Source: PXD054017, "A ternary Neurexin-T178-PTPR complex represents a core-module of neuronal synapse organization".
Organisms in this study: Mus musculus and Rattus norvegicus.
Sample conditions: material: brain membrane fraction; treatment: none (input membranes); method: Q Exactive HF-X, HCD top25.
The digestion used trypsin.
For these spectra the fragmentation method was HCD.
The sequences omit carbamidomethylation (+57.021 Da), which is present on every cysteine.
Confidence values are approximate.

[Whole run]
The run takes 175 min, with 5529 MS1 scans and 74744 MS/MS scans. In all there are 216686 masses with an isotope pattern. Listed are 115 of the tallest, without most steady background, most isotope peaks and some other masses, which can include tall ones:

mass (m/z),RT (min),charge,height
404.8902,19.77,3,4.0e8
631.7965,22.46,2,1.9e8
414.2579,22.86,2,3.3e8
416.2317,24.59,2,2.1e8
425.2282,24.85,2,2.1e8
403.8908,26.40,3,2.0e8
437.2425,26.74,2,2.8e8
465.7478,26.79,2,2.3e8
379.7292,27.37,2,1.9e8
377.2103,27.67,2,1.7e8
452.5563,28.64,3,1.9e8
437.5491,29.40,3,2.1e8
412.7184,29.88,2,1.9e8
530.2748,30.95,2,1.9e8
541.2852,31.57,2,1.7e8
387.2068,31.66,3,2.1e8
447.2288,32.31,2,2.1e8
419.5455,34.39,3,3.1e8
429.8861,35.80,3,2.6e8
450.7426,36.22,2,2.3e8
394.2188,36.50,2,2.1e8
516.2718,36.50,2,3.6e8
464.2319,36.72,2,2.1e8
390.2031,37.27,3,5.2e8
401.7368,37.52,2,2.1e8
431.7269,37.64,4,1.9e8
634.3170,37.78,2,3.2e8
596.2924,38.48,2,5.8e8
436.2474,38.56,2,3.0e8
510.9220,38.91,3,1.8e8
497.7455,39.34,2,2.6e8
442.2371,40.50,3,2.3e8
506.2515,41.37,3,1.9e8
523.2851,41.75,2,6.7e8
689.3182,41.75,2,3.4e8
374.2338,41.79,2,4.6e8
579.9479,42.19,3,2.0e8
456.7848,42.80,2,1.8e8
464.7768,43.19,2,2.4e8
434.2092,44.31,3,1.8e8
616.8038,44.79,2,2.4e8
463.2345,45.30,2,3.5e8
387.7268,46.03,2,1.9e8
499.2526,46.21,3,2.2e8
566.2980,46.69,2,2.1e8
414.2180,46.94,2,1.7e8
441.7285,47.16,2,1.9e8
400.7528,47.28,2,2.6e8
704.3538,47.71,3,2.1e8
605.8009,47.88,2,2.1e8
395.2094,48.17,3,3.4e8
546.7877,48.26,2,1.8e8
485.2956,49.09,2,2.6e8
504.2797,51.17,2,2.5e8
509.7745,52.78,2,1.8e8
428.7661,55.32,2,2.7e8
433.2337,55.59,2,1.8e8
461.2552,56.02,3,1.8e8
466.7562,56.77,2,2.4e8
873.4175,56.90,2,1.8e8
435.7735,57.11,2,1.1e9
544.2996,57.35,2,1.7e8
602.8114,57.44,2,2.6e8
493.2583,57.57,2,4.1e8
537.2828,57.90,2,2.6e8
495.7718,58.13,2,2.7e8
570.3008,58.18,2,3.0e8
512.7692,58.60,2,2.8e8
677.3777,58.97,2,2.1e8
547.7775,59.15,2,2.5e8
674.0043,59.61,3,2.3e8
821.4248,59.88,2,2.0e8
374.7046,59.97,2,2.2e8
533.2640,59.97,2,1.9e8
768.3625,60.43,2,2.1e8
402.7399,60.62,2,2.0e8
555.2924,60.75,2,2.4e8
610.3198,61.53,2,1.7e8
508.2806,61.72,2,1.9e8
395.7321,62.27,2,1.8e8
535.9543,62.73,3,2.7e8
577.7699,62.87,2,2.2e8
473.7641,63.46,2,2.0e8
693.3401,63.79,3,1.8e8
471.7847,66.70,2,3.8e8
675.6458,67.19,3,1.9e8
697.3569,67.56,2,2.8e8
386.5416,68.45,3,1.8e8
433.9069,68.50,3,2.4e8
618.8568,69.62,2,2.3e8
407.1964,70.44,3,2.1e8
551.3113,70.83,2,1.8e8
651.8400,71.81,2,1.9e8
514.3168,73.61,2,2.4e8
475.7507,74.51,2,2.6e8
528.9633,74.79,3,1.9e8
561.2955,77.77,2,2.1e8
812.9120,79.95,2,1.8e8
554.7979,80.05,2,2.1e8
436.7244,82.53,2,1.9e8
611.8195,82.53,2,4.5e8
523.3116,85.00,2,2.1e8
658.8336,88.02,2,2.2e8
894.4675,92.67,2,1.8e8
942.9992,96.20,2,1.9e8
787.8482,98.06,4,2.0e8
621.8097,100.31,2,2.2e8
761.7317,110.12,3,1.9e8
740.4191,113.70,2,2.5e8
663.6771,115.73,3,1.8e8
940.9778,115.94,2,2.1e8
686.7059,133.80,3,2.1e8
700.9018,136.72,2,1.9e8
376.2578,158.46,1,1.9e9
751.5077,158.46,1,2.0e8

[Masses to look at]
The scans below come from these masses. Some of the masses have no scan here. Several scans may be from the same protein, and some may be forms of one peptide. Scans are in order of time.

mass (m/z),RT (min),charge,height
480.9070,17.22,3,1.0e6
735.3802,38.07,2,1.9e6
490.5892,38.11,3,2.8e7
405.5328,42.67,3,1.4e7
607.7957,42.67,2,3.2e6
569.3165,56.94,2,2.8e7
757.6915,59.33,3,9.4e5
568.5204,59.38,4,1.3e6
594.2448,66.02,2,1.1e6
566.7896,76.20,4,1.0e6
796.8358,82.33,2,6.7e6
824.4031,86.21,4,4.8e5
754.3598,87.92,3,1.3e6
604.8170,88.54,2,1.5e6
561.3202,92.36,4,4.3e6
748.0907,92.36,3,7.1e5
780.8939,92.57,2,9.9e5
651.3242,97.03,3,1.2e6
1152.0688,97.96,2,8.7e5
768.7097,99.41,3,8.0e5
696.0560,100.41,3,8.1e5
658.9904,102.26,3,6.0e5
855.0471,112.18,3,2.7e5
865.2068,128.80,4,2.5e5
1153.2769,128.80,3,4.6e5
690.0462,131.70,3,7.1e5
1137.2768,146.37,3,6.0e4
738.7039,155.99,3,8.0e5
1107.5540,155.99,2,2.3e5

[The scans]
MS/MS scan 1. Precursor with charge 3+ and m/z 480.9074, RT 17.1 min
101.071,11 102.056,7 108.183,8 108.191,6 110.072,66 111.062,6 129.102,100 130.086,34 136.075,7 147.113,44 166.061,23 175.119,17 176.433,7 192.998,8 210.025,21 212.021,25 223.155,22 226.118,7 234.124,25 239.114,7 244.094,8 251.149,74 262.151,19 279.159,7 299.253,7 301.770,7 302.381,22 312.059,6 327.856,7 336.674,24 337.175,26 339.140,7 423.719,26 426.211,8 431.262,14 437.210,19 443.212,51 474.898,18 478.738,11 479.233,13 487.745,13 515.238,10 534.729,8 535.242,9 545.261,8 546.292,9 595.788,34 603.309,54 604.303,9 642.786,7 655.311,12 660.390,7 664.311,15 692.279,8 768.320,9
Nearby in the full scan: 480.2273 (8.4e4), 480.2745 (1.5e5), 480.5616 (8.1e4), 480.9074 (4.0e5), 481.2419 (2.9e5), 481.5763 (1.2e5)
Putative IDs:
  LHTDQDKGDGNLK | very high, 99%
Protein: Cadherin-9 (Cdh9, P70407)
Peak labels: 147.113 [y1], 431.262 [y4], 546.292 [y5], 603.309 [y6], 423.719 [y8²⁺], 487.745 [y9²⁺], 545.261 [y10²⁺], 595.788 [y11²⁺], 664.311 [y12²⁺], 443.212 [y12³⁺], 251.149 [b2], 129.102 [y1-H2O], 130.086 [y1-NH3], 478.738 [y9-H2O²⁺], 479.233 [y9-NH3²⁺], 655.311 [y12-H2O²⁺], 223.155 [a2], 474.898 [parent-H2O³⁺], 239.114 [internal HT], 244.094 [internal DQ], 101.071 [imm. Q], 110.072 [imm. H], 604.303 [y6 iso1]

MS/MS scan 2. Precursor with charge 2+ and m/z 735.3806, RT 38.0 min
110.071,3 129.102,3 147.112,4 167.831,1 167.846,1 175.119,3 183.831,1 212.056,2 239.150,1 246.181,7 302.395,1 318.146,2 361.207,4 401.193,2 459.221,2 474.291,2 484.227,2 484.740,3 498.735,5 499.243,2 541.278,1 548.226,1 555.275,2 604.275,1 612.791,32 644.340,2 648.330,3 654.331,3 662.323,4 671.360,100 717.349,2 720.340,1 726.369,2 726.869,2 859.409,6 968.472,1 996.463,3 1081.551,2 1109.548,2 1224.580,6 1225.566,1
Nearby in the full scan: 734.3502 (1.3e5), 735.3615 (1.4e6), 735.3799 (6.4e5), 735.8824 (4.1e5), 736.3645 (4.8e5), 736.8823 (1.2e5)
Putative IDs:
  VRENMTQHLDVK | very high, 99%
Protein: Calcium-transporting ATPase (Atp2b4, E9Q828)
Peak labels: 147.112 [y1], 246.181 [y2], 361.207 [y3], 474.291 [y4], 859.409 [b7], 996.463 [b8], 498.735 [b8²⁺], 1109.548 [b9], 555.275 [b9²⁺], 1224.580 [b10], 612.791 [b10²⁺], 662.323 [b11²⁺], 129.102 [y1-H2O], 239.150 [b2-NH3], 604.275 [b10-NH3²⁺], 968.472 [a8], 1081.551 [a9], 726.369 [parent-H2O²⁺], 726.869 [parent-NH3²⁺], 110.071 [imm. H], 499.243 [b8²⁺ iso1], 1225.566 [b10 iso1]

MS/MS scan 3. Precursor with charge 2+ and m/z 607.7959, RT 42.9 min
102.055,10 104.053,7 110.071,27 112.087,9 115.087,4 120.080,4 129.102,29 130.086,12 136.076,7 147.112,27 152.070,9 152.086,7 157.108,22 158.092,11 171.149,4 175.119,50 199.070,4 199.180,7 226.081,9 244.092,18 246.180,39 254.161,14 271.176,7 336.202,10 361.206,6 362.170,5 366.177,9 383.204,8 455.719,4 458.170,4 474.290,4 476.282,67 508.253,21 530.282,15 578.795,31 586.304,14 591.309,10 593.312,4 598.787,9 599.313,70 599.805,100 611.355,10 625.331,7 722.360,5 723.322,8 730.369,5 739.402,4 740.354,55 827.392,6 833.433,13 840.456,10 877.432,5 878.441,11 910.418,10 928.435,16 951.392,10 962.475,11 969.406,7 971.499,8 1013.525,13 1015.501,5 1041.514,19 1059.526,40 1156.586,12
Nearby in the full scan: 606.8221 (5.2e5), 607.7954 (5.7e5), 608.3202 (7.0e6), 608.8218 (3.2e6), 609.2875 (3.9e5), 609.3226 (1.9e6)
Compared with scan 2, the neutral mass is about 255.17 Da lighter. The peaks in common include scan 2's y1, y2, y3 and y4. Shifted by that mass: scan 2's b10 to 969.406 (b8 here).
Putative IDs:
  ENMTQHLDVK | very high, 99%
Protein: Calcium-transporting ATPase (Atp2b4, E9Q828)
Peak labels: 147.112 [y1], 246.180 [y2], 361.206 [y3], 474.290 [y4], 611.355 [y5], 739.402 [y6], 840.456 [y7], 971.499 [y8], 244.092 [b2], 969.406 [b8], 129.102 [y1-H2O], 130.086 [y1-NH3], 226.081 [b2-H2O], 458.170 [b4-H2O], 951.392 [b8-H2O], 102.055 [a1], 598.787 [parent-H2O²⁺], 366.177 [internal HLD], 104.053 [imm. M], 110.071 [imm. H]

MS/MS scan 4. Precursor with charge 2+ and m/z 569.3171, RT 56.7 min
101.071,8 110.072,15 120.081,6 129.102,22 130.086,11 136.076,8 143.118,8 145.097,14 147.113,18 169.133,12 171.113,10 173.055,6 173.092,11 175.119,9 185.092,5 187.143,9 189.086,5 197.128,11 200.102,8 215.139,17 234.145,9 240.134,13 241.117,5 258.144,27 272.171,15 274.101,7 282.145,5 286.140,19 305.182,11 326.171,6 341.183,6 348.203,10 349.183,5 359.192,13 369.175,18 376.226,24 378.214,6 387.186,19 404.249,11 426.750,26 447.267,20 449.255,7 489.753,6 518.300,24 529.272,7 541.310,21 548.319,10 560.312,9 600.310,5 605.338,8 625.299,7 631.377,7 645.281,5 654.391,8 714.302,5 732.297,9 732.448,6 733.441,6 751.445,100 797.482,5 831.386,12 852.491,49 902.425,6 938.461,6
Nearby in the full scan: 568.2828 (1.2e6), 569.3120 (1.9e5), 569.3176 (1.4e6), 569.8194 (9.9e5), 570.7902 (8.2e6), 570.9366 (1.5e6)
Putative IDs:
  EEKVTPIHGK | low, 60%
  other | low, 40%
Peak labels: 147.113 [y1], 751.445 [y7], 376.226 [y7²⁺], 387.186 [b3], 129.102 [y1-H2O], 130.086 [y1-NH3], 733.441 [y7-H2O], 369.175 [b3-H2O], 359.192 [a3], 560.312 [parent-H2O²⁺], 348.203 [internal PIH], 449.255 [internal TPIH], 110.072 [imm. H]

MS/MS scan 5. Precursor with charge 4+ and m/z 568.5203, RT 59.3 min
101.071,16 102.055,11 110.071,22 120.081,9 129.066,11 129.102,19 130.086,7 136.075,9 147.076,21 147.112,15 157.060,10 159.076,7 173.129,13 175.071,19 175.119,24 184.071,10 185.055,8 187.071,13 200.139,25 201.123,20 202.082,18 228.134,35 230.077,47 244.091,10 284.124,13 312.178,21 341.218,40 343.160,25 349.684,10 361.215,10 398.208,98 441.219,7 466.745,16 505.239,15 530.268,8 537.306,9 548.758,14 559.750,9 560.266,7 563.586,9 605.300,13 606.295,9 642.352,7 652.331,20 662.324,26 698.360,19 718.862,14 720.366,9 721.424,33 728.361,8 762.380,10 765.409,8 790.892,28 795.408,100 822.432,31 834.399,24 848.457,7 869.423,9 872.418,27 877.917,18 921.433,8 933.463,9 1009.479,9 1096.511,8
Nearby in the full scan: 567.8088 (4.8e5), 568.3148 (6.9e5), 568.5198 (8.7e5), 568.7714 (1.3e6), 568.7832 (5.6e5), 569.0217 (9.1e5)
Putative IDs:
  NDLSSSSGSLNLSHGSSSLEHR | very high, 99%
Protein: Rho guanine nucleotide exchange factor 10 (Arhgef10, Q8C033)
Peak labels: 175.119 [y1], 312.178 [y2], 441.219 [y3], 728.361 [y6], 872.418 [y8], 1009.479 [y9], 505.239 [y9²⁺], 1096.511 [y10], 548.758 [y10²⁺], 605.300 [y11²⁺], 662.324 [y12²⁺], 718.862 [y13²⁺], 762.380 [y14²⁺], 790.892 [y15²⁺], 834.399 [y16²⁺], 877.917 [y17²⁺], 921.433 [y18²⁺], 230.077 [b2], 343.160 [b3], 202.082 [a2], 341.218 [internal LNL], 102.055 [imm. E], 110.071 [imm. H]

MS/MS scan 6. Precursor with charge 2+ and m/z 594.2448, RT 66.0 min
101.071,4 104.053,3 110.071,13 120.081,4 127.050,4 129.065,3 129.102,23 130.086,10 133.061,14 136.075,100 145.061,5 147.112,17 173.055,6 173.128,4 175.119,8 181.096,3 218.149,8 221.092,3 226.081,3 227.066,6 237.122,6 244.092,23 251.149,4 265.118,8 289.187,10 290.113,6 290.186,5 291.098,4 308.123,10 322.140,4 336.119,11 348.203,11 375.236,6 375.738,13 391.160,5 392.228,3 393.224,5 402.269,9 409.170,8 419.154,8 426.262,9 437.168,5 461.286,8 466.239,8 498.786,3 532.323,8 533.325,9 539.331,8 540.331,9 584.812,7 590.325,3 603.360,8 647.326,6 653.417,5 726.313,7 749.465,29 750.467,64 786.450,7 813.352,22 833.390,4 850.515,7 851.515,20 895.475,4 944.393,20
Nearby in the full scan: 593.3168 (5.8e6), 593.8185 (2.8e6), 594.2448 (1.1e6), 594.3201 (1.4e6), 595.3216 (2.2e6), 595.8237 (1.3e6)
Putative IDs:
  DQMSMEGFSR | high, 95%
Protein: 1-phosphatidylinositol 4,5-bisphosphate phosphodiesterase beta-3 (Plcb3, P51432)
Peak labels: 175.119 [y1], 466.239 [y4], 813.352 [y7], 944.393 [y8], 244.092 [b2], 226.081 [b2-H2O], 227.066 [b2-NH3], 101.071 [imm. Q], 104.053 [imm. M], 120.081 [imm. F]

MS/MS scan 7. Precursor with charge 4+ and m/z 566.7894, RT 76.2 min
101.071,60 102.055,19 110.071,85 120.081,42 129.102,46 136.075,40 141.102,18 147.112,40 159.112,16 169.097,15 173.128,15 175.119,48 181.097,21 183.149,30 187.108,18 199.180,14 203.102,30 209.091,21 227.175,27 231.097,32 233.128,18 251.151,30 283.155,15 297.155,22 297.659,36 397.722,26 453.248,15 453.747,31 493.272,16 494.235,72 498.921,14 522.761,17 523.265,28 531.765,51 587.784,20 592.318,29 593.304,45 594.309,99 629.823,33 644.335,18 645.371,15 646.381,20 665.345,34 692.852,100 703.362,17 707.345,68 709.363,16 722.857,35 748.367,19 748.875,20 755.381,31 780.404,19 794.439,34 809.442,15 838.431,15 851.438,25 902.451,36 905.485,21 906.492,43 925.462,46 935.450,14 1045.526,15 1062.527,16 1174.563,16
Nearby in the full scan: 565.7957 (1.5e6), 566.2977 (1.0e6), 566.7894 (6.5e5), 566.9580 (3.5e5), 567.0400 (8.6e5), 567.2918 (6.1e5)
Putative IDs:
  HLQDVNIDAPVHSMLPGHQR | very high, 99%
Protein: Rho guanine nucleotide exchange factor 10 (Arhgef10, Q8C033)
Peak labels: 175.119 [y1], 594.309 [y5], 297.659 [y5²⁺], 838.431 [y7], 925.462 [y8], 1062.527 [y9], 531.765 [y9²⁺], 629.823 [y11²⁺], 665.345 [y12²⁺], 722.857 [y13²⁺], 251.151 [b2], 494.235 [b4], 593.304 [b5], 297.155 [b5²⁺], 707.345 [b6], 935.450 [b8], 1045.526 [b19²⁺], 522.761 [y9-H2O²⁺], 755.381 [parent³⁺], 141.102 [internal AP-CO], 169.097 [internal AP], 101.071 [imm. Q], 110.071 [imm. H]

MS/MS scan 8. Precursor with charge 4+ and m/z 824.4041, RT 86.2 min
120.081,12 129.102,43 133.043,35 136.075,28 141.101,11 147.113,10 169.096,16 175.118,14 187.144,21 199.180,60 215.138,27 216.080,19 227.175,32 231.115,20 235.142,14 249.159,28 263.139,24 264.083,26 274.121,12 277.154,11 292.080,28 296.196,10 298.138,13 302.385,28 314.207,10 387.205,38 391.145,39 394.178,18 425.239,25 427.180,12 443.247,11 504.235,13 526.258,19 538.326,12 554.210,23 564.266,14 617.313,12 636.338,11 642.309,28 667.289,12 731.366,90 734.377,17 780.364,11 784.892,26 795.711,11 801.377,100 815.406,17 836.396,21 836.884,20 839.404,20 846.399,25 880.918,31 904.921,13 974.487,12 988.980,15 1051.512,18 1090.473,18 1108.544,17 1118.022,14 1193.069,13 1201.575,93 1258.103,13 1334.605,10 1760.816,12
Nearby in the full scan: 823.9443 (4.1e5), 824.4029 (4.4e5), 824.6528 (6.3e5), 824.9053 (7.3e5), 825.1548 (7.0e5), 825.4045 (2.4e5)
Putative IDs:
  ILCMVYIPAEESKPQETTETKDPEATASR | high, 90%
Protein: Rho guanine nucleotide exchange factor 10 (Arhgef10, Q8C033)
Peak labels: 175.118 [y1], 731.366 [y7], 846.399 [y8], 974.487 [y9], 1760.816 [y16], 880.918 [y16²⁺], 1201.575 [y22²⁺], 801.377 [y22³⁺], 1258.103 [y23²⁺], 227.175 [b2], 387.205 [b3], 617.313 [b5], 780.364 [b6], 1193.069 [y22-NH3²⁺], 199.180 [a2], 141.101 [internal PA-CO], 169.096 [internal PA], 231.115 [internal MV], 235.142 [internal VY-CO], 249.159 [internal YI-CO], 263.139 [internal VY], 264.083 [internal CM-CO], 274.121 [internal LC], 277.154 [internal YI], 292.080 [internal CM], 298.138 [internal PAE], 391.145 [internal CMV], 394.178 [internal MVY], 427.180 [internal PAEE], 504.235 [internal LCMV], 554.210 [internal CMVY], 642.309 [internal PAEESK], 133.043 [imm. C(cam)], 136.075 [imm. Y]

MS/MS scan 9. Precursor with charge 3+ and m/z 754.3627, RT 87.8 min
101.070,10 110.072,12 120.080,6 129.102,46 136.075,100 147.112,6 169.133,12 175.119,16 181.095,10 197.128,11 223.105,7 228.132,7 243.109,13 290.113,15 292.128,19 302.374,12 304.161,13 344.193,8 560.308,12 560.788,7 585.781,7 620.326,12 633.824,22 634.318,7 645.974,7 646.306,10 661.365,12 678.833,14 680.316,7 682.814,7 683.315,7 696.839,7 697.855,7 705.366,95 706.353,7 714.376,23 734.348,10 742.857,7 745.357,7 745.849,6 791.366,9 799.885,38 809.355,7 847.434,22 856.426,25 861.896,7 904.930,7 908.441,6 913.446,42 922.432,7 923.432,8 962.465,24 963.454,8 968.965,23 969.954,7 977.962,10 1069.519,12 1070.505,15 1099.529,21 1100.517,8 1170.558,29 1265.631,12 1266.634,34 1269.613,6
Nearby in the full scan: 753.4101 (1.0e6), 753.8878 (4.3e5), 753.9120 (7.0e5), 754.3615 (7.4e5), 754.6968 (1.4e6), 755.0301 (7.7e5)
Putative IDs:
  GSYQNLNQSVAHDWTSGLQR | very high, 99%
Protein: Rho guanine nucleotide exchange factor 10 (Arhgef10, Q8C033)
Peak labels: 175.119 [y1], 560.308 [y5], 661.365 [y6], 847.434 [y7], 962.465 [y8], 1099.529 [y9], 1170.558 [y10], 585.781 [y10²⁺], 1269.613 [y11], 678.833 [y12²⁺], 742.857 [y13²⁺], 799.885 [y14²⁺], 856.426 [y15²⁺], 913.446 [y16²⁺], 734.348 [y13-NH3²⁺], 791.366 [y14-NH3²⁺], 904.930 [y16-NH3²⁺], 968.965 [y17-NH3²⁺], 290.113 [b3-H2O], 228.132 [internal NL], 243.109 [internal QN], 292.128 [internal YQ], 101.070 [imm. Q], 110.072 [imm. H], 136.075 [imm. Y], 963.454 [y8 iso1], 1100.517 [y9 iso1]

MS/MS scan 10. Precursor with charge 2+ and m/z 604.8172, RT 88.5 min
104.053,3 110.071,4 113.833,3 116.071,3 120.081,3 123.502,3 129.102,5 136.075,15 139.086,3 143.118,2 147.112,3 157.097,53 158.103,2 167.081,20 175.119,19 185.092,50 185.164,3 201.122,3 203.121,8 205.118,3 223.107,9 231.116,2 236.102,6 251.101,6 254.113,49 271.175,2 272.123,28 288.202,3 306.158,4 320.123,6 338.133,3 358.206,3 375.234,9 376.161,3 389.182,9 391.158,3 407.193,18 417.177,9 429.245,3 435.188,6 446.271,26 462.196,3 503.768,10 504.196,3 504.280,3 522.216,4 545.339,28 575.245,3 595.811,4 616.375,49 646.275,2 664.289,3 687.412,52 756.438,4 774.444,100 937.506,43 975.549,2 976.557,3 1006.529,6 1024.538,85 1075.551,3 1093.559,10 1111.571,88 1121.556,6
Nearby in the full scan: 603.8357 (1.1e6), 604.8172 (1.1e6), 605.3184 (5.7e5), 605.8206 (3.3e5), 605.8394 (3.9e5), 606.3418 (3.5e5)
Putative IDs:
  PSSYSAAVASLR | very high, 99%
Protein: Calcium-transporting ATPase (Atp2b4, E9Q828)
Peak labels: 175.119 [y1], 288.202 [y2], 375.234 [y3], 446.271 [y4], 545.339 [y5], 616.375 [y6], 687.412 [y7], 774.444 [y8], 937.506 [y9], 1024.538 [y10], 1111.571 [y11], 185.092 [b2], 272.123 [b3], 435.188 [b4], 522.216 [b5], 664.289 [b7], 271.175 [y2-NH3], 358.206 [y3-NH3], 429.245 [y4-NH3], 756.438 [y8-H2O], 1006.529 [y10-H2O], 503.768 [y10-H2O²⁺], 1093.559 [y11-H2O], 167.081 [b2-H2O], 254.113 [b3-H2O], 417.177 [b4-H2O], 575.245 [b6-H2O], 646.275 [b7-H2O], 157.097 [a2], 407.193 [a4], 595.811 [parent-H2O²⁺], 201.122 [internal SL], 223.107 [internal SY-CO], 251.101 [internal SY], 320.123 [internal SSY-H2O], 338.133 [internal SSY], 136.075 [imm. Y], 158.103 [a2 iso1]

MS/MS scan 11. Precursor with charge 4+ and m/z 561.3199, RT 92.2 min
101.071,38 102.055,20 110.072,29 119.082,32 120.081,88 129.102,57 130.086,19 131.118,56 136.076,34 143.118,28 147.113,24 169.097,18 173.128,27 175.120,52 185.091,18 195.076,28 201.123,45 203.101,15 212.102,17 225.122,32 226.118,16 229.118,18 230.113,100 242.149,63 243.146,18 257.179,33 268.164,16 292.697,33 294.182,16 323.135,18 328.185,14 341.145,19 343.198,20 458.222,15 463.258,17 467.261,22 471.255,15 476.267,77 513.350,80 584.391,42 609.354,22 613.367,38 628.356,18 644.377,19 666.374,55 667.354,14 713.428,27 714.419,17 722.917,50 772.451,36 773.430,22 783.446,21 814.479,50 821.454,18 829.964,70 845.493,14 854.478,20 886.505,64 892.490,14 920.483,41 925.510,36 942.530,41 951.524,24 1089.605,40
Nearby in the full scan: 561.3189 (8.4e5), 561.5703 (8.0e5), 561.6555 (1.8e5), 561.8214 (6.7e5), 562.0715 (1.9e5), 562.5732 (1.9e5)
Putative IDs:
  IQTQIDVINKFQTEAPLKR | very high, 99%
Protein: Calcium-transporting ATPase (Atp2b4, E9Q828)
Peak labels: 175.120 [y1], 513.350 [y4], 257.179 [y4²⁺], 584.391 [y5], 292.697 [y5²⁺], 713.428 [y6], 814.479 [y7], 942.530 [y8], 1089.605 [y9], 609.354 [y10²⁺], 666.374 [y11²⁺], 722.917 [y12²⁺], 772.451 [y13²⁺], 886.505 [y15²⁺], 242.149 [b2], 343.198 [b3], 471.255 [b4], 925.510 [y8-NH3], 463.258 [y8-NH3²⁺], 225.122 [b2-NH3], 169.097 [internal AP], 201.123 [internal ID-CO], 212.102 [internal QT-H2O], 229.118 [internal ID], 230.113 [internal QT], 243.146 [internal NK], 328.185 [internal IDV], 458.222 [internal TQID], 101.071 [imm. Q], 102.055 [imm. E], 120.081 [imm. F], 714.419 [y6 iso1]

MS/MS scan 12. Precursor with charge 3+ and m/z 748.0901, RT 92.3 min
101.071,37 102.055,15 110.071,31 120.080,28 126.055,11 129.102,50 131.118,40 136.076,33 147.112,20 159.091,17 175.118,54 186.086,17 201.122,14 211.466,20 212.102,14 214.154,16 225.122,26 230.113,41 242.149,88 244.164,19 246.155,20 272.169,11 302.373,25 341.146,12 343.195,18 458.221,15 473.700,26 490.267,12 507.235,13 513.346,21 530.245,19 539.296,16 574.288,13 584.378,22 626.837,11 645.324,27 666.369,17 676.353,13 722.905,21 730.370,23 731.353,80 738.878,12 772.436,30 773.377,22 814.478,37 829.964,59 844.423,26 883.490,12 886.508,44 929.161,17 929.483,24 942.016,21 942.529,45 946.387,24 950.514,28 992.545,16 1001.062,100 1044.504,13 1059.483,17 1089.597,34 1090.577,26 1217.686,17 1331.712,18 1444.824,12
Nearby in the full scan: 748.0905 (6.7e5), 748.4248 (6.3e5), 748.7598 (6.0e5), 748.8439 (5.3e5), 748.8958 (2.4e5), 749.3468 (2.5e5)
Same neutral mass as scan 11, at another charge and at about the same time. Shared peaks include that scan's y5, y7, y8, y9, y11²⁺, y12²⁺, y13²⁺ and y15²⁺.
Putative IDs:
  IQTQIDVINKFQTEAPLKR | very high, 99%
Protein: Calcium-transporting ATPase (Atp2b4, E9Q828)
Peak labels: 175.118 [y1], 513.346 [y4], 584.378 [y5], 814.478 [y7], 942.529 [y8], 1089.597 [y9], 1217.686 [y10], 1331.712 [y11], 666.369 [y11²⁺], 1444.824 [y12], 722.905 [y12²⁺], 772.436 [y13²⁺], 886.508 [y15²⁺], 950.514 [y16²⁺], 1001.062 [y17²⁺], 242.149 [b2], 343.195 [b3], 829.964 [b14²⁺], 942.016 [y16-NH3²⁺], 992.545 [y17-NH3²⁺], 225.122 [b2-NH3], 214.154 [a2], 212.102 [internal QT-H2O], 230.113 [internal QT], 458.221 [internal TQID], 101.071 [imm. Q], 102.055 [imm. E], 120.080 [imm. F]
Another precursor seems to contribute: HHQEEVGELLGQIQGCGAAQAQAQAEAR [z=4] - 246.155 [y2], 574.288 [y5], 645.324 [y6], 773.377 [y7], 844.423 [y8], 946.387 [b8], 1059.483 [b9]

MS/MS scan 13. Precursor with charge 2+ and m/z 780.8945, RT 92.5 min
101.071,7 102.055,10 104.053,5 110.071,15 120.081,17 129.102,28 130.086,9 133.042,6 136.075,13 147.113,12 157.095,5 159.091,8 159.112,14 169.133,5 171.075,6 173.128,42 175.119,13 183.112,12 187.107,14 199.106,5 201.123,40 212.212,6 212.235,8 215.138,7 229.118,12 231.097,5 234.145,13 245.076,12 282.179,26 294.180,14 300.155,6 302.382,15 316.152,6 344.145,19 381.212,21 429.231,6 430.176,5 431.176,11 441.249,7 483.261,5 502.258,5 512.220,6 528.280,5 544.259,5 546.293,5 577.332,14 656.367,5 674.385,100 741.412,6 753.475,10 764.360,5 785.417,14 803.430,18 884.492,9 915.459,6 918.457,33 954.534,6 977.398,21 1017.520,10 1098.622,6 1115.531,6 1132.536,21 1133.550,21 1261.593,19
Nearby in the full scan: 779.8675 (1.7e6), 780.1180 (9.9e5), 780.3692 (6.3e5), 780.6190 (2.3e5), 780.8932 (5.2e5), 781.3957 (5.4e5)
Putative IDs:
  ISVEDVDEPPVFSK | very high, 99%
Protein: Cadherin-9 (Cdh9, P70407)
Peak labels: 147.113 [y1], 234.145 [y2], 381.212 [y3], 577.332 [y5], 674.385 [y6], 803.430 [y7], 918.457 [y8], 1017.520 [y9], 1132.536 [y10], 1261.593 [y11], 201.123 [b2], 429.231 [b4], 544.259 [b5], 129.102 [y1-H2O], 130.086 [y1-NH3], 656.367 [y6-H2O], 785.417 [y7-H2O], 1115.531 [y10-NH3], 183.112 [b2-H2O], 282.179 [b3-H2O], 173.128 [a2], 159.112 [internal SV-CO], 187.107 [internal SV], 229.118 [internal VE], 245.076 [internal ED], 294.180 [internal PPV], 316.152 [internal SVE], 344.145 [internal VED], 431.176 [internal SVED], 441.249 [internal PPVF], 528.280 [internal PPVFS], 102.055 [imm. E], 120.081 [imm. F], 1133.550 [y10 iso1]

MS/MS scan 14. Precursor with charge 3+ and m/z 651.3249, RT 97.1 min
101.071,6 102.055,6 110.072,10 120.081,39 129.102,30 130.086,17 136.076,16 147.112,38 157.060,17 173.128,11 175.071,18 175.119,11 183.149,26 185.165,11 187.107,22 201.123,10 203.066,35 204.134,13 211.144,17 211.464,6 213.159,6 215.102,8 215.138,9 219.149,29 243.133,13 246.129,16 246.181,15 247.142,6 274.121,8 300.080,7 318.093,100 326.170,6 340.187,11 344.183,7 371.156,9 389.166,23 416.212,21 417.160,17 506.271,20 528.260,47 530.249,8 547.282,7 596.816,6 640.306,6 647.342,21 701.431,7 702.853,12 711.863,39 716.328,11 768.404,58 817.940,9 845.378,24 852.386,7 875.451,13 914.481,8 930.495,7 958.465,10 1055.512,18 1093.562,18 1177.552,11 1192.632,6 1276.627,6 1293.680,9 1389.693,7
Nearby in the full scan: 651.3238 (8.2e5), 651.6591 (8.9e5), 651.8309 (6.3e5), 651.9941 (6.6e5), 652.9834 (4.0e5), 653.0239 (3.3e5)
Putative IDs:
  SDDVIETVYNDRGEIVK | very high, 99%
Protein: Rho guanine nucleotide exchange factor 10 (Arhgef10, Q8C033)
Peak labels: 147.112 [y1], 246.181 [y2], 701.431 [y6], 930.495 [y8], 1093.562 [y9], 547.282 [y9²⁺], 1192.632 [y10], 596.816 [y10²⁺], 1293.680 [y11], 647.342 [y11²⁺], 711.863 [y12²⁺], 768.404 [y13²⁺], 817.940 [y14²⁺], 875.451 [y15²⁺], 203.066 [b2], 318.093 [b3], 417.160 [b4], 530.249 [b5], 129.102 [y1-H2O], 130.086 [y1-NH3], 702.853 [y12-H2O²⁺], 300.080 [b3-H2O], 845.378 [b15-NH3²⁺], 175.071 [a2], 389.166 [a4], 173.128 [internal TV-CO], 185.165 [internal VI-CO], 187.107 [internal DV-CO], 201.123 [internal TV], 213.159 [internal VI], 215.102 [internal DV], 215.138 [internal IE-CO], 243.133 [internal IE], 326.170 [internal IET-H2O], 344.183 [internal IET], 102.055 [imm. E], 136.076 [imm. Y]

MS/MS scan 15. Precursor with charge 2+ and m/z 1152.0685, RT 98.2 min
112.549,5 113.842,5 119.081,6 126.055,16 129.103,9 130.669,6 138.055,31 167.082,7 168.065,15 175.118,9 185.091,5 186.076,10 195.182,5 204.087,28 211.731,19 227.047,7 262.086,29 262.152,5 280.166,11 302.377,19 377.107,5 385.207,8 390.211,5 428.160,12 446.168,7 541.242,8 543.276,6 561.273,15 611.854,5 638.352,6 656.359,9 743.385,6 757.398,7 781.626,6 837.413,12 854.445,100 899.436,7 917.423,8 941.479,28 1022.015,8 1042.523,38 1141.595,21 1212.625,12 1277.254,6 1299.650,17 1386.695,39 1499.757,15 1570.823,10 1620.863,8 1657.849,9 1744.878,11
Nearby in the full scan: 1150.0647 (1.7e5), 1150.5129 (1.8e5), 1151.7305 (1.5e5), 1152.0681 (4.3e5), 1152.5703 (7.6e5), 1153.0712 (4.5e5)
Putative IDs:
  TCPSISSAISSAVTSPPVGNQSR | very high, 99%
Protein: Calcium-transporting ATPase (Atp2b4, E9Q828)
Peak labels: 175.118 [y1], 262.152 [y2], 390.211 [y3], 561.273 [y5], 757.398 [y7], 854.445 [y8], 941.479 [y9], 1042.523 [y10], 1141.595 [y11], 1212.625 [y12], 1299.650 [y13], 1386.695 [y14], 1499.757 [y15], 1570.823 [y16], 1657.849 [y17], 1744.878 [y18], 262.086 [b2], 446.168 [b4], 917.423 [b9], 837.413 [y8-NH3], 428.160 [b4-H2O], 541.242 [b5-H2O], 899.436 [b9-H2O], 167.082 [internal PS-H2O], 185.091 [internal PS], 385.207 [internal PSIS], 543.276 [internal PSISSA]

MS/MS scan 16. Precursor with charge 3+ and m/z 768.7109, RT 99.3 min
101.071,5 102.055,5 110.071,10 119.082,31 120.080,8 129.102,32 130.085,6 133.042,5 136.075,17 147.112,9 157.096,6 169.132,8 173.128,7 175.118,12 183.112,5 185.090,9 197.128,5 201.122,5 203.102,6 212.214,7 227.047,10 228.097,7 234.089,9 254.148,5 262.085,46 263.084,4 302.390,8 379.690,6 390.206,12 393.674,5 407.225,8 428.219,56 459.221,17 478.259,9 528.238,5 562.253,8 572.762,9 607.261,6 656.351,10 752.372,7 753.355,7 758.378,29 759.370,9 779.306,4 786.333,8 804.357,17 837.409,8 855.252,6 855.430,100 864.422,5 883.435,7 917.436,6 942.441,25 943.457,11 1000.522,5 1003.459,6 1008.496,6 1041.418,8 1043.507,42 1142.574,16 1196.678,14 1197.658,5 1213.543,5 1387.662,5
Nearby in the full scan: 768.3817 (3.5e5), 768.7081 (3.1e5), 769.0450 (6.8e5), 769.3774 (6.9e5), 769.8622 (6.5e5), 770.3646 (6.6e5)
Compared with scan 15, this peptide measures about 0.99 Da heavier. Recurring here: scan 15's b2, b9, y1 and y3. Shifted by that mass: that scan's y5 to 562.253, y7 to 758.378, y8 to 855.430, y10 to 1043.507, y11 to 1142.574.
Putative IDs:
  TCPSISSAISSAVTSPPVGN[Deamidated]QSR | high, 95%
Protein: Calcium-transporting ATPase (Atp2b4, E9Q828)
Peak labels: 175.118 [y1], 390.206 [y3], 562.253 [y5], 758.378 [y7], 379.690 [y7²⁺], 855.430 [y8], 428.219 [y8²⁺], 942.441 [y9], 1043.507 [y10], 1142.574 [y11], 1387.662 [y14], 262.085 [b2], 804.357 [b8], 917.436 [b9], 837.409 [y8-H2O], 864.422 [y18-H2O²⁺], 786.333 [b8-H2O], 234.089 [a2], 129.102 [internal VG-CO], 157.096 [internal VG], 169.132 [internal PV-CO], 173.128 [internal SI-CO], 183.112 [internal SI-H2O], 185.090 [internal PS], 197.128 [internal PV], 201.122 [internal SI], 254.148 [internal PVG], 101.071 [imm. Q], 133.042 [imm. C(cam)], 263.084 [b2 iso1], 759.370 [y7 iso1], 943.457 [y9 iso1]

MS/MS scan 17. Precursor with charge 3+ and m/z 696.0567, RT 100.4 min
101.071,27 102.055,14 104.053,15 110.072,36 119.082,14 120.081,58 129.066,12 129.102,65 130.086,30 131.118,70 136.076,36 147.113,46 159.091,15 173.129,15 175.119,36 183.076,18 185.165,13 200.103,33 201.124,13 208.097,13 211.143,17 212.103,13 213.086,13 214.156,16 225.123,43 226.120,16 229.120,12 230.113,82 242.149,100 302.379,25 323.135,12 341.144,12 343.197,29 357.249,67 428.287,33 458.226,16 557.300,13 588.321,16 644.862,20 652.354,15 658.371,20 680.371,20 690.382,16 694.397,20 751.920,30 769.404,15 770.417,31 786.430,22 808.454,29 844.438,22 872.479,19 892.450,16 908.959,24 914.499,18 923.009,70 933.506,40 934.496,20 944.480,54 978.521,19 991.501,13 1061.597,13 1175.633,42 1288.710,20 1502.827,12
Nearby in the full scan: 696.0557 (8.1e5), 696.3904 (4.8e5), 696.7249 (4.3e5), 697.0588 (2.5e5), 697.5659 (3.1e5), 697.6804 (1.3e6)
Compared with scan 12, the neutral mass is about 156.10 Da lighter. Shared peaks include scan 12's b2 and b3. Shifted by that mass: scan 12's y4 to 357.249 (y3 here), y5 to 428.287 (y4 here), y7 to 658.371 (y6 here), y8 to 786.430 (y7 here), y9 to 933.506 (y8 here).
Putative IDs:
  IQTQIDVINKFQTEAPLK | very high, 99%
Protein: Calcium-transporting ATPase (Atp2b4, E9Q828)
Peak labels: 147.113 [y1], 357.249 [y3], 428.287 [y4], 658.371 [y6], 786.430 [y7], 933.506 [y8], 1061.597 [y9], 1175.633 [y10], 588.321 [y10²⁺], 1288.710 [y11], 644.862 [y11²⁺], 694.397 [y12²⁺], 1502.827 [y13], 751.920 [y13²⁺], 808.454 [y14²⁺], 872.479 [y15²⁺], 923.009 [y16²⁺], 242.149 [b2], 343.197 [b3], 129.102 [y1-H2O], 130.086 [y1-NH3], 769.404 [y7-NH3], 914.499 [y16-NH3²⁺], 978.521 [y17-NH3²⁺], 225.123 [b2-NH3], 214.156 [a2], 690.382 [parent-NH3³⁺], 201.124 [internal ID-CO], 211.143 [internal PL], 212.103 [internal QT-H2O], 229.120 [internal ID], 230.113 [internal QT], 458.226 [internal TQID], 101.071 [imm. Q], 102.055 [imm. E], 120.081 [imm. F], 934.496 [y8 iso1]

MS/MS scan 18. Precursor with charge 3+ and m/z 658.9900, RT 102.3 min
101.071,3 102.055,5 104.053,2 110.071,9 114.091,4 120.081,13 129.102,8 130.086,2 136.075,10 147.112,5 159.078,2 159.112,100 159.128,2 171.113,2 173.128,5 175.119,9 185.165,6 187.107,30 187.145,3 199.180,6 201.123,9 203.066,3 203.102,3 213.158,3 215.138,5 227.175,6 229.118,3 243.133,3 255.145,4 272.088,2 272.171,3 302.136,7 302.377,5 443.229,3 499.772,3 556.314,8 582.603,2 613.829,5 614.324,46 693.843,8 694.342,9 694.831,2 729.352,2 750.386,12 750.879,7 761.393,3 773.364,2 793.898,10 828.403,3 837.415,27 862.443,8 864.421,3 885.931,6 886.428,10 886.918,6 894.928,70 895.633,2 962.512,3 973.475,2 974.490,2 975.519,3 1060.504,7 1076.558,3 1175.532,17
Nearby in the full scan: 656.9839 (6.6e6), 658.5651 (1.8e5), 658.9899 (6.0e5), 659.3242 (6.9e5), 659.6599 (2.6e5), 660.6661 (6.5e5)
Putative IDs:
  SVDSSLCDLLRDPSASPR | very high, 99%
Protein: Rho guanine nucleotide exchange factor 10 (Arhgef10, Q8C033)
Peak labels: 175.119 [y1], 272.171 [y2], 614.324 [y6], 729.352 [y7], 443.229 [y8²⁺], 499.772 [y9²⁺], 556.314 [y10²⁺], 613.829 [y11²⁺], 693.843 [y12²⁺], 750.386 [y13²⁺], 793.898 [y14²⁺], 837.415 [y15²⁺], 894.928 [y16²⁺], 187.107 [b2], 302.136 [b3], 773.364 [b14²⁺], 255.145 [y2-NH3], 828.403 [y15-H2O²⁺], 885.931 [y16-H2O²⁺], 159.112 [a2], 159.078 [internal SA], 173.128 [internal SL-CO], 199.180 [internal LL-CO], 201.123 [internal SL], 203.066 [internal DS], 227.175 [internal LL], 229.118 [internal DL], 694.342 [y12²⁺ iso1], 750.879 [y13²⁺ iso1], 886.428 [y16-H2O²⁺ iso1], 886.918 [y16-H2O²⁺ iso2]

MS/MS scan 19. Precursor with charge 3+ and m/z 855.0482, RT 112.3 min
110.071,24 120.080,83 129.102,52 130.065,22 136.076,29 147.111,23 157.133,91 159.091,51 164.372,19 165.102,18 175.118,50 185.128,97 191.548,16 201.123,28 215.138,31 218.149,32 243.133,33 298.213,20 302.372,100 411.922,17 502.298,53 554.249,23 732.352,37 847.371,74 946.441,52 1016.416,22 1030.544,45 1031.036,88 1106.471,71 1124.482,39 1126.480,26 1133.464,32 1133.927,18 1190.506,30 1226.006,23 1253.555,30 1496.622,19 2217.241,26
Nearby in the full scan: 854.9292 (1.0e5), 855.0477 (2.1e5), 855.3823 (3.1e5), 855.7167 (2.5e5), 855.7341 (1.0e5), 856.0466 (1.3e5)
Putative IDs:
  LALEEENHMGWFCVDDDGNLAK | very high, 99%
Protein: Rho guanine nucleotide exchange factor 10 (Arhgef10, Q8C033)
Peak labels: 147.111 [y1], 218.149 [y2], 502.298 [y5], 732.352 [y7], 847.371 [y8], 946.441 [y9], 1106.471 [y10], 1253.555 [y11], 1496.622 [y13], 1133.464 [y19²⁺], 185.128 [b2], 298.213 [b3], 1124.482 [b10], 129.102 [y1-H2O], 201.123 [y2-NH3], 243.133 [y5-NH3²⁺], 554.249 [b10-NH3²⁺], 157.133 [a2], 110.071 [imm. H], 120.080 [imm. F], 159.091 [imm. W]

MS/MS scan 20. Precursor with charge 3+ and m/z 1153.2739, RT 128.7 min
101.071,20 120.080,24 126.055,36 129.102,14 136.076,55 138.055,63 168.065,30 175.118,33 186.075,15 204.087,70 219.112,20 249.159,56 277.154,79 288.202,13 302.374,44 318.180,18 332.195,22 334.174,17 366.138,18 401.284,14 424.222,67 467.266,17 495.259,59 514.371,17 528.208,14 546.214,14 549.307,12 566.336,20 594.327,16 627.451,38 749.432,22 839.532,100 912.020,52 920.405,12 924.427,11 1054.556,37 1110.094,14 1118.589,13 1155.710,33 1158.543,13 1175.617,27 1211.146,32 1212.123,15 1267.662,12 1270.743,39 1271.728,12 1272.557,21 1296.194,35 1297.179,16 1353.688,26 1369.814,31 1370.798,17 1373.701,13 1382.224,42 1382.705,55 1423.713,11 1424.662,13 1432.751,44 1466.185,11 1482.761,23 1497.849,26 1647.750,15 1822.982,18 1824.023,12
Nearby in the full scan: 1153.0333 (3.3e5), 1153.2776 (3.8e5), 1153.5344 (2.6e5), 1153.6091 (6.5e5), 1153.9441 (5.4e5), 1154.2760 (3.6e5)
Putative IDs:
  YLFAVTGN[Deamidated]GLANQGNNPEVQVDTSKPDILILR | very high, 99%
Protein: Glypican-4 (Gpc4, P51655)
Peak labels: 175.118 [y1], 288.202 [y2], 401.284 [y3], 514.371 [y4], 627.451 [y5], 839.532 [y7], 1155.710 [y10], 1270.743 [y11], 1369.814 [y12], 1497.849 [y13], 749.432 [y13²⁺], 1822.982 [y16], 912.020 [y16²⁺], 1054.556 [y19²⁺], 1118.589 [y20²⁺], 1175.617 [y21²⁺], 1211.146 [y22²⁺], 1267.662 [y23²⁺], 1296.194 [y24²⁺], 1353.688 [y25²⁺], 1382.224 [y26²⁺], 1432.751 [y27²⁺], 277.154 [b2], 424.222 [b3], 495.259 [b4], 594.327 [b5], 924.427 [b9], 1110.094 [y20-NH3²⁺], 1373.701 [y26-NH3²⁺], 1423.713 [y27-H2O²⁺], 249.159 [a2], 467.266 [a4], 566.336 [a5], 219.112 [internal FA], 318.180 [internal FAV], 332.195 [internal LFA], 101.071 [imm. Q], 120.080 [imm. F], 136.076 [imm. Y], 1271.728 [y11 iso1], 1370.798 [y12 iso1], 1382.705 [y26²⁺ iso1]

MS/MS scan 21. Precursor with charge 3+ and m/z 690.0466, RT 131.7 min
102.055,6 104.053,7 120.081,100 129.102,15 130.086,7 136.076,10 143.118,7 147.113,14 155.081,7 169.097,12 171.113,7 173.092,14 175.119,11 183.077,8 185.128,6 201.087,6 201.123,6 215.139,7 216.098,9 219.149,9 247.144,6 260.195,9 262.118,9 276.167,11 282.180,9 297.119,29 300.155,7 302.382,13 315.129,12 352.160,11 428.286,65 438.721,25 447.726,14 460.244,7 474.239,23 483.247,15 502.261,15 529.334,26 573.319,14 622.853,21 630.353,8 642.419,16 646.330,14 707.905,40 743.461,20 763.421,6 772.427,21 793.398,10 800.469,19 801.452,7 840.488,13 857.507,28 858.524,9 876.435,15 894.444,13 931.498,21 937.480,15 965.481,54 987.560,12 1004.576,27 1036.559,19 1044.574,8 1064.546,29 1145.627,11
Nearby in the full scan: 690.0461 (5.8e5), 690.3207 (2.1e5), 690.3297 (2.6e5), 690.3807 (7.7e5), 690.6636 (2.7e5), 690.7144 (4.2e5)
Putative IDs:
  SGRPTFFTAVFNTLTPAIK | very high, 99%
Protein: Rho guanine nucleotide exchange factor 10 (Arhgef10, Q8C033)
Peak labels: 147.113 [y1], 260.195 [y2], 428.286 [y4], 529.334 [y5], 642.419 [y6], 743.461 [y7], 857.507 [y8], 1004.576 [y9], 646.330 [b6], 793.398 [b7], 894.444 [b8], 447.726 [b8²⁺], 965.481 [b9], 483.247 [b9²⁺], 1064.546 [b10], 129.102 [y1-H2O], 130.086 [y1-NH3], 840.488 [y8-NH3], 876.435 [b8-H2O], 438.721 [b8-H2O²⁺], 474.239 [b9-H2O²⁺], 937.480 [a9], 1036.559 [a10], 143.118 [internal AV-CO], 155.081 [internal TA-H2O], 169.097 [internal PA], 171.113 [internal AV], 173.092 [internal TA], 185.128 [internal AI], 215.139 [internal TL], 216.098 [internal NT], 219.149 [internal VF-CO], 247.144 [internal VF], 262.118 [internal FN], 282.180 [internal PAI], 120.081 [imm. F], 858.524 [y8 iso1]

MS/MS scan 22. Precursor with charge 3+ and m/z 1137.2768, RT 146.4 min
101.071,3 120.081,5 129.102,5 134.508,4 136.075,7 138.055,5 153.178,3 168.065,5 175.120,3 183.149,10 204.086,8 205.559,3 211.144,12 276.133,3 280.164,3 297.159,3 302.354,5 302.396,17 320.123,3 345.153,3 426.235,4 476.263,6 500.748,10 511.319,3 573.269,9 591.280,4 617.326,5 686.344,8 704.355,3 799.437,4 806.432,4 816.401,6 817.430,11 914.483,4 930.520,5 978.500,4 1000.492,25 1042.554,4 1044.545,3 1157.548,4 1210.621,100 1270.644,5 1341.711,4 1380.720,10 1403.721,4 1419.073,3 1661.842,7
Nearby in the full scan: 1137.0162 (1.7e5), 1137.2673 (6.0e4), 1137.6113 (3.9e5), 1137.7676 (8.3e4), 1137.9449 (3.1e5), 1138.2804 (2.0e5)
Putative IDs:
  SIFGDALLIDPLDKYPLSAGIPLPSPQDLMGR | high, 90%
Protein: 1-phosphatidylinositol 4,5-bisphosphate phosphodiesterase beta-3 (Plcb3, P51432)
Peak labels: 175.120 [y1], 476.263 [y4], 816.401 [y7], 1000.492 [y9], 500.748 [y9²⁺], 1210.621 [y11], 1380.720 [y13], 591.280 [b6], 704.355 [b7], 817.430 [b8], 930.520 [b9], 1661.842 [b15], 573.269 [b6-H2O], 686.344 [b7-H2O], 799.437 [b8-H2O], 183.149 [internal PL-CO], 211.144 [internal PL], 320.123 [internal FGD], 426.235 [internal PLSAG], 617.326 [internal PLDKY], 101.071 [imm. Q], 120.081 [imm. F], 136.075 [imm. Y]

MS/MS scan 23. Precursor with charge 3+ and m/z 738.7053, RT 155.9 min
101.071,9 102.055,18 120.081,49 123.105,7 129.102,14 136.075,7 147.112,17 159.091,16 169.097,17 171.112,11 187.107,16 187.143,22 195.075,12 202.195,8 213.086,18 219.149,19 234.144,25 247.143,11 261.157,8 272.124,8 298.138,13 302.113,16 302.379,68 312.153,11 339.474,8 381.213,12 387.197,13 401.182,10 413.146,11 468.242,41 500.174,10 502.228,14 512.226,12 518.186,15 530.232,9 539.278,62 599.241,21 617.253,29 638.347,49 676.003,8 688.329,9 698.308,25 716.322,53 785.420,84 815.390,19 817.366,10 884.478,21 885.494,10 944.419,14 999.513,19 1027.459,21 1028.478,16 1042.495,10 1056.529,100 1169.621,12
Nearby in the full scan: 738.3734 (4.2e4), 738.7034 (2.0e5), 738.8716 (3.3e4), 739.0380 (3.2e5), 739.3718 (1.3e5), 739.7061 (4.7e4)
Putative IDs:
  VSEWDVVETIGDVFVASFSK | very high, 99%
Protein: Rho guanine nucleotide exchange factor 10 (Arhgef10, Q8C033)
Peak labels: 147.112 [y1], 234.144 [y2], 381.213 [y3], 468.242 [y4], 539.278 [y5], 638.347 [y6], 785.420 [y7], 884.478 [y8], 999.513 [y9], 1056.529 [y10], 1169.621 [y11], 187.107 [b2], 502.228 [b4], 617.253 [b5], 716.322 [b6], 815.390 [b7], 944.419 [b8], 129.102 [y1-H2O], 169.097 [b2-H2O], 298.138 [b3-H2O], 599.241 [b5-H2O], 698.308 [b6-H2O], 1027.459 [b9-H2O], 688.329 [a6], 171.112 [internal IG], 219.149 [internal VF-CO], 247.143 [internal VF], 272.124 [internal GDV], 302.113 [internal WD], 401.182 [internal WDV], 518.186 [internal SEWD], 102.055 [imm. E], 120.081 [imm. F], 159.091 [imm. W], 885.494 [y8 iso1], 1028.478 [b9-H2O iso1]

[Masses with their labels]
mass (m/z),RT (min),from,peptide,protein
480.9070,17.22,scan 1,LHTDQDKGDGNLK,Cdh9
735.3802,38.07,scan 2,VRENMTQHLDVK,Atp2b4
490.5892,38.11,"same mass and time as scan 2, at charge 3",VRENMTQHLDVK,Atp2b4
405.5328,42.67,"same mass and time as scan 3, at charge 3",ENMTQHLDVK,Atp2b4
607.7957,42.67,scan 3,ENMTQHLDVK,Atp2b4
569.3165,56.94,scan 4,EEKVTPIHGK (uncertain),-
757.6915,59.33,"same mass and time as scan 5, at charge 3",NDLSSSSGSLNLSHGSSSLEHR,Arhgef10
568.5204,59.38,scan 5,NDLSSSSGSLNLSHGSSSLEHR,Arhgef10
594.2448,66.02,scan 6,DQMSMEGFSR,Plcb3
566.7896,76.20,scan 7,HLQDVNIDAPVHSMLPGHQR,Arhgef10
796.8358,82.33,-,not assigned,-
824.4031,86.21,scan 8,ILCMVYIPAEESKPQETTETKDPEATASR,Arhgef10
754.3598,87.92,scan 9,GSYQNLNQSVAHDWTSGLQR,Arhgef10
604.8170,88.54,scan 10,PSSYSAAVASLR,Atp2b4
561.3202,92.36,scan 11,IQTQIDVINKFQTEAPLKR,Atp2b4
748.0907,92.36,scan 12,IQTQIDVINKFQTEAPLKR,Atp2b4
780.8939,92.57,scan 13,ISVEDVDEPPVFSK,Cdh9
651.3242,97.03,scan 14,SDDVIETVYNDRGEIVK,Arhgef10
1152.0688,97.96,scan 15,TCPSISSAISSAVTSPPVGNQSR,Atp2b4
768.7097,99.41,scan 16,TCPSISSAISSAVTSPPVGN[Deamidated]QSR,Atp2b4
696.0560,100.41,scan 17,IQTQIDVINKFQTEAPLK,Atp2b4
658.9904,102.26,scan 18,SVDSSLCDLLRDPSASPR,Arhgef10
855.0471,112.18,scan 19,LALEEENHMGWFCVDDDGNLAK,Arhgef10
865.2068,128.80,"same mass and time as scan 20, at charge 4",YLFAVTGN[Deamidated]GLANQGNNPEVQVDTSKPDILILR,Gpc4
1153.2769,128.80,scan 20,YLFAVTGN[Deamidated]GLANQGNNPEVQVDTSKPDILILR,Gpc4
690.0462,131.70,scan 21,SGRPTFFTAVFNTLTPAIK,Arhgef10
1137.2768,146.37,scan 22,SIFGDALLIDPLDKYPLSAGIPLPSPQDLMGR,Plcb3
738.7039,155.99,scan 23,VSEWDVVETIGDVFVASFSK,Arhgef10
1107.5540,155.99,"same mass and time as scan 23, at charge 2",VSEWDVVETIGDVFVASFSK,Arhgef10

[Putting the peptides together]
- Scans 1 and 13: 2 peptides of Cadherin-9 (Cdh9, P70407). These scans cover residues 76-88 and 371-384 of its 786 residues.
- Scans 2, 3, 10, 11, 12, 15, 16 and 17: 6 peptides of Calcium-transporting ATPase (Atp2b4, E9Q828). These scans cover residues 1101-1131 and 1134-1168 of its 1172 residues.
- Scans 5, 7, 8, 9, 14, 18, 19, 21 and 23: 9 peptides of Rho guanine nucleotide exchange factor 10 (Arhgef10, Q8C033). These scans cover residues 465-484, 620-636, 751-770, 798-816, 828-849, 933-961, 1119-1138 and 1254-1293 of its 1345 residues.
- Scans 6 and 22: 2 peptides of 1-phosphatidylinositol 4,5-bisphosphate phosphodiesterase beta-3 (Plcb3, P51432). These scans cover residues 289-298 and 431-462 of its 1234 residues.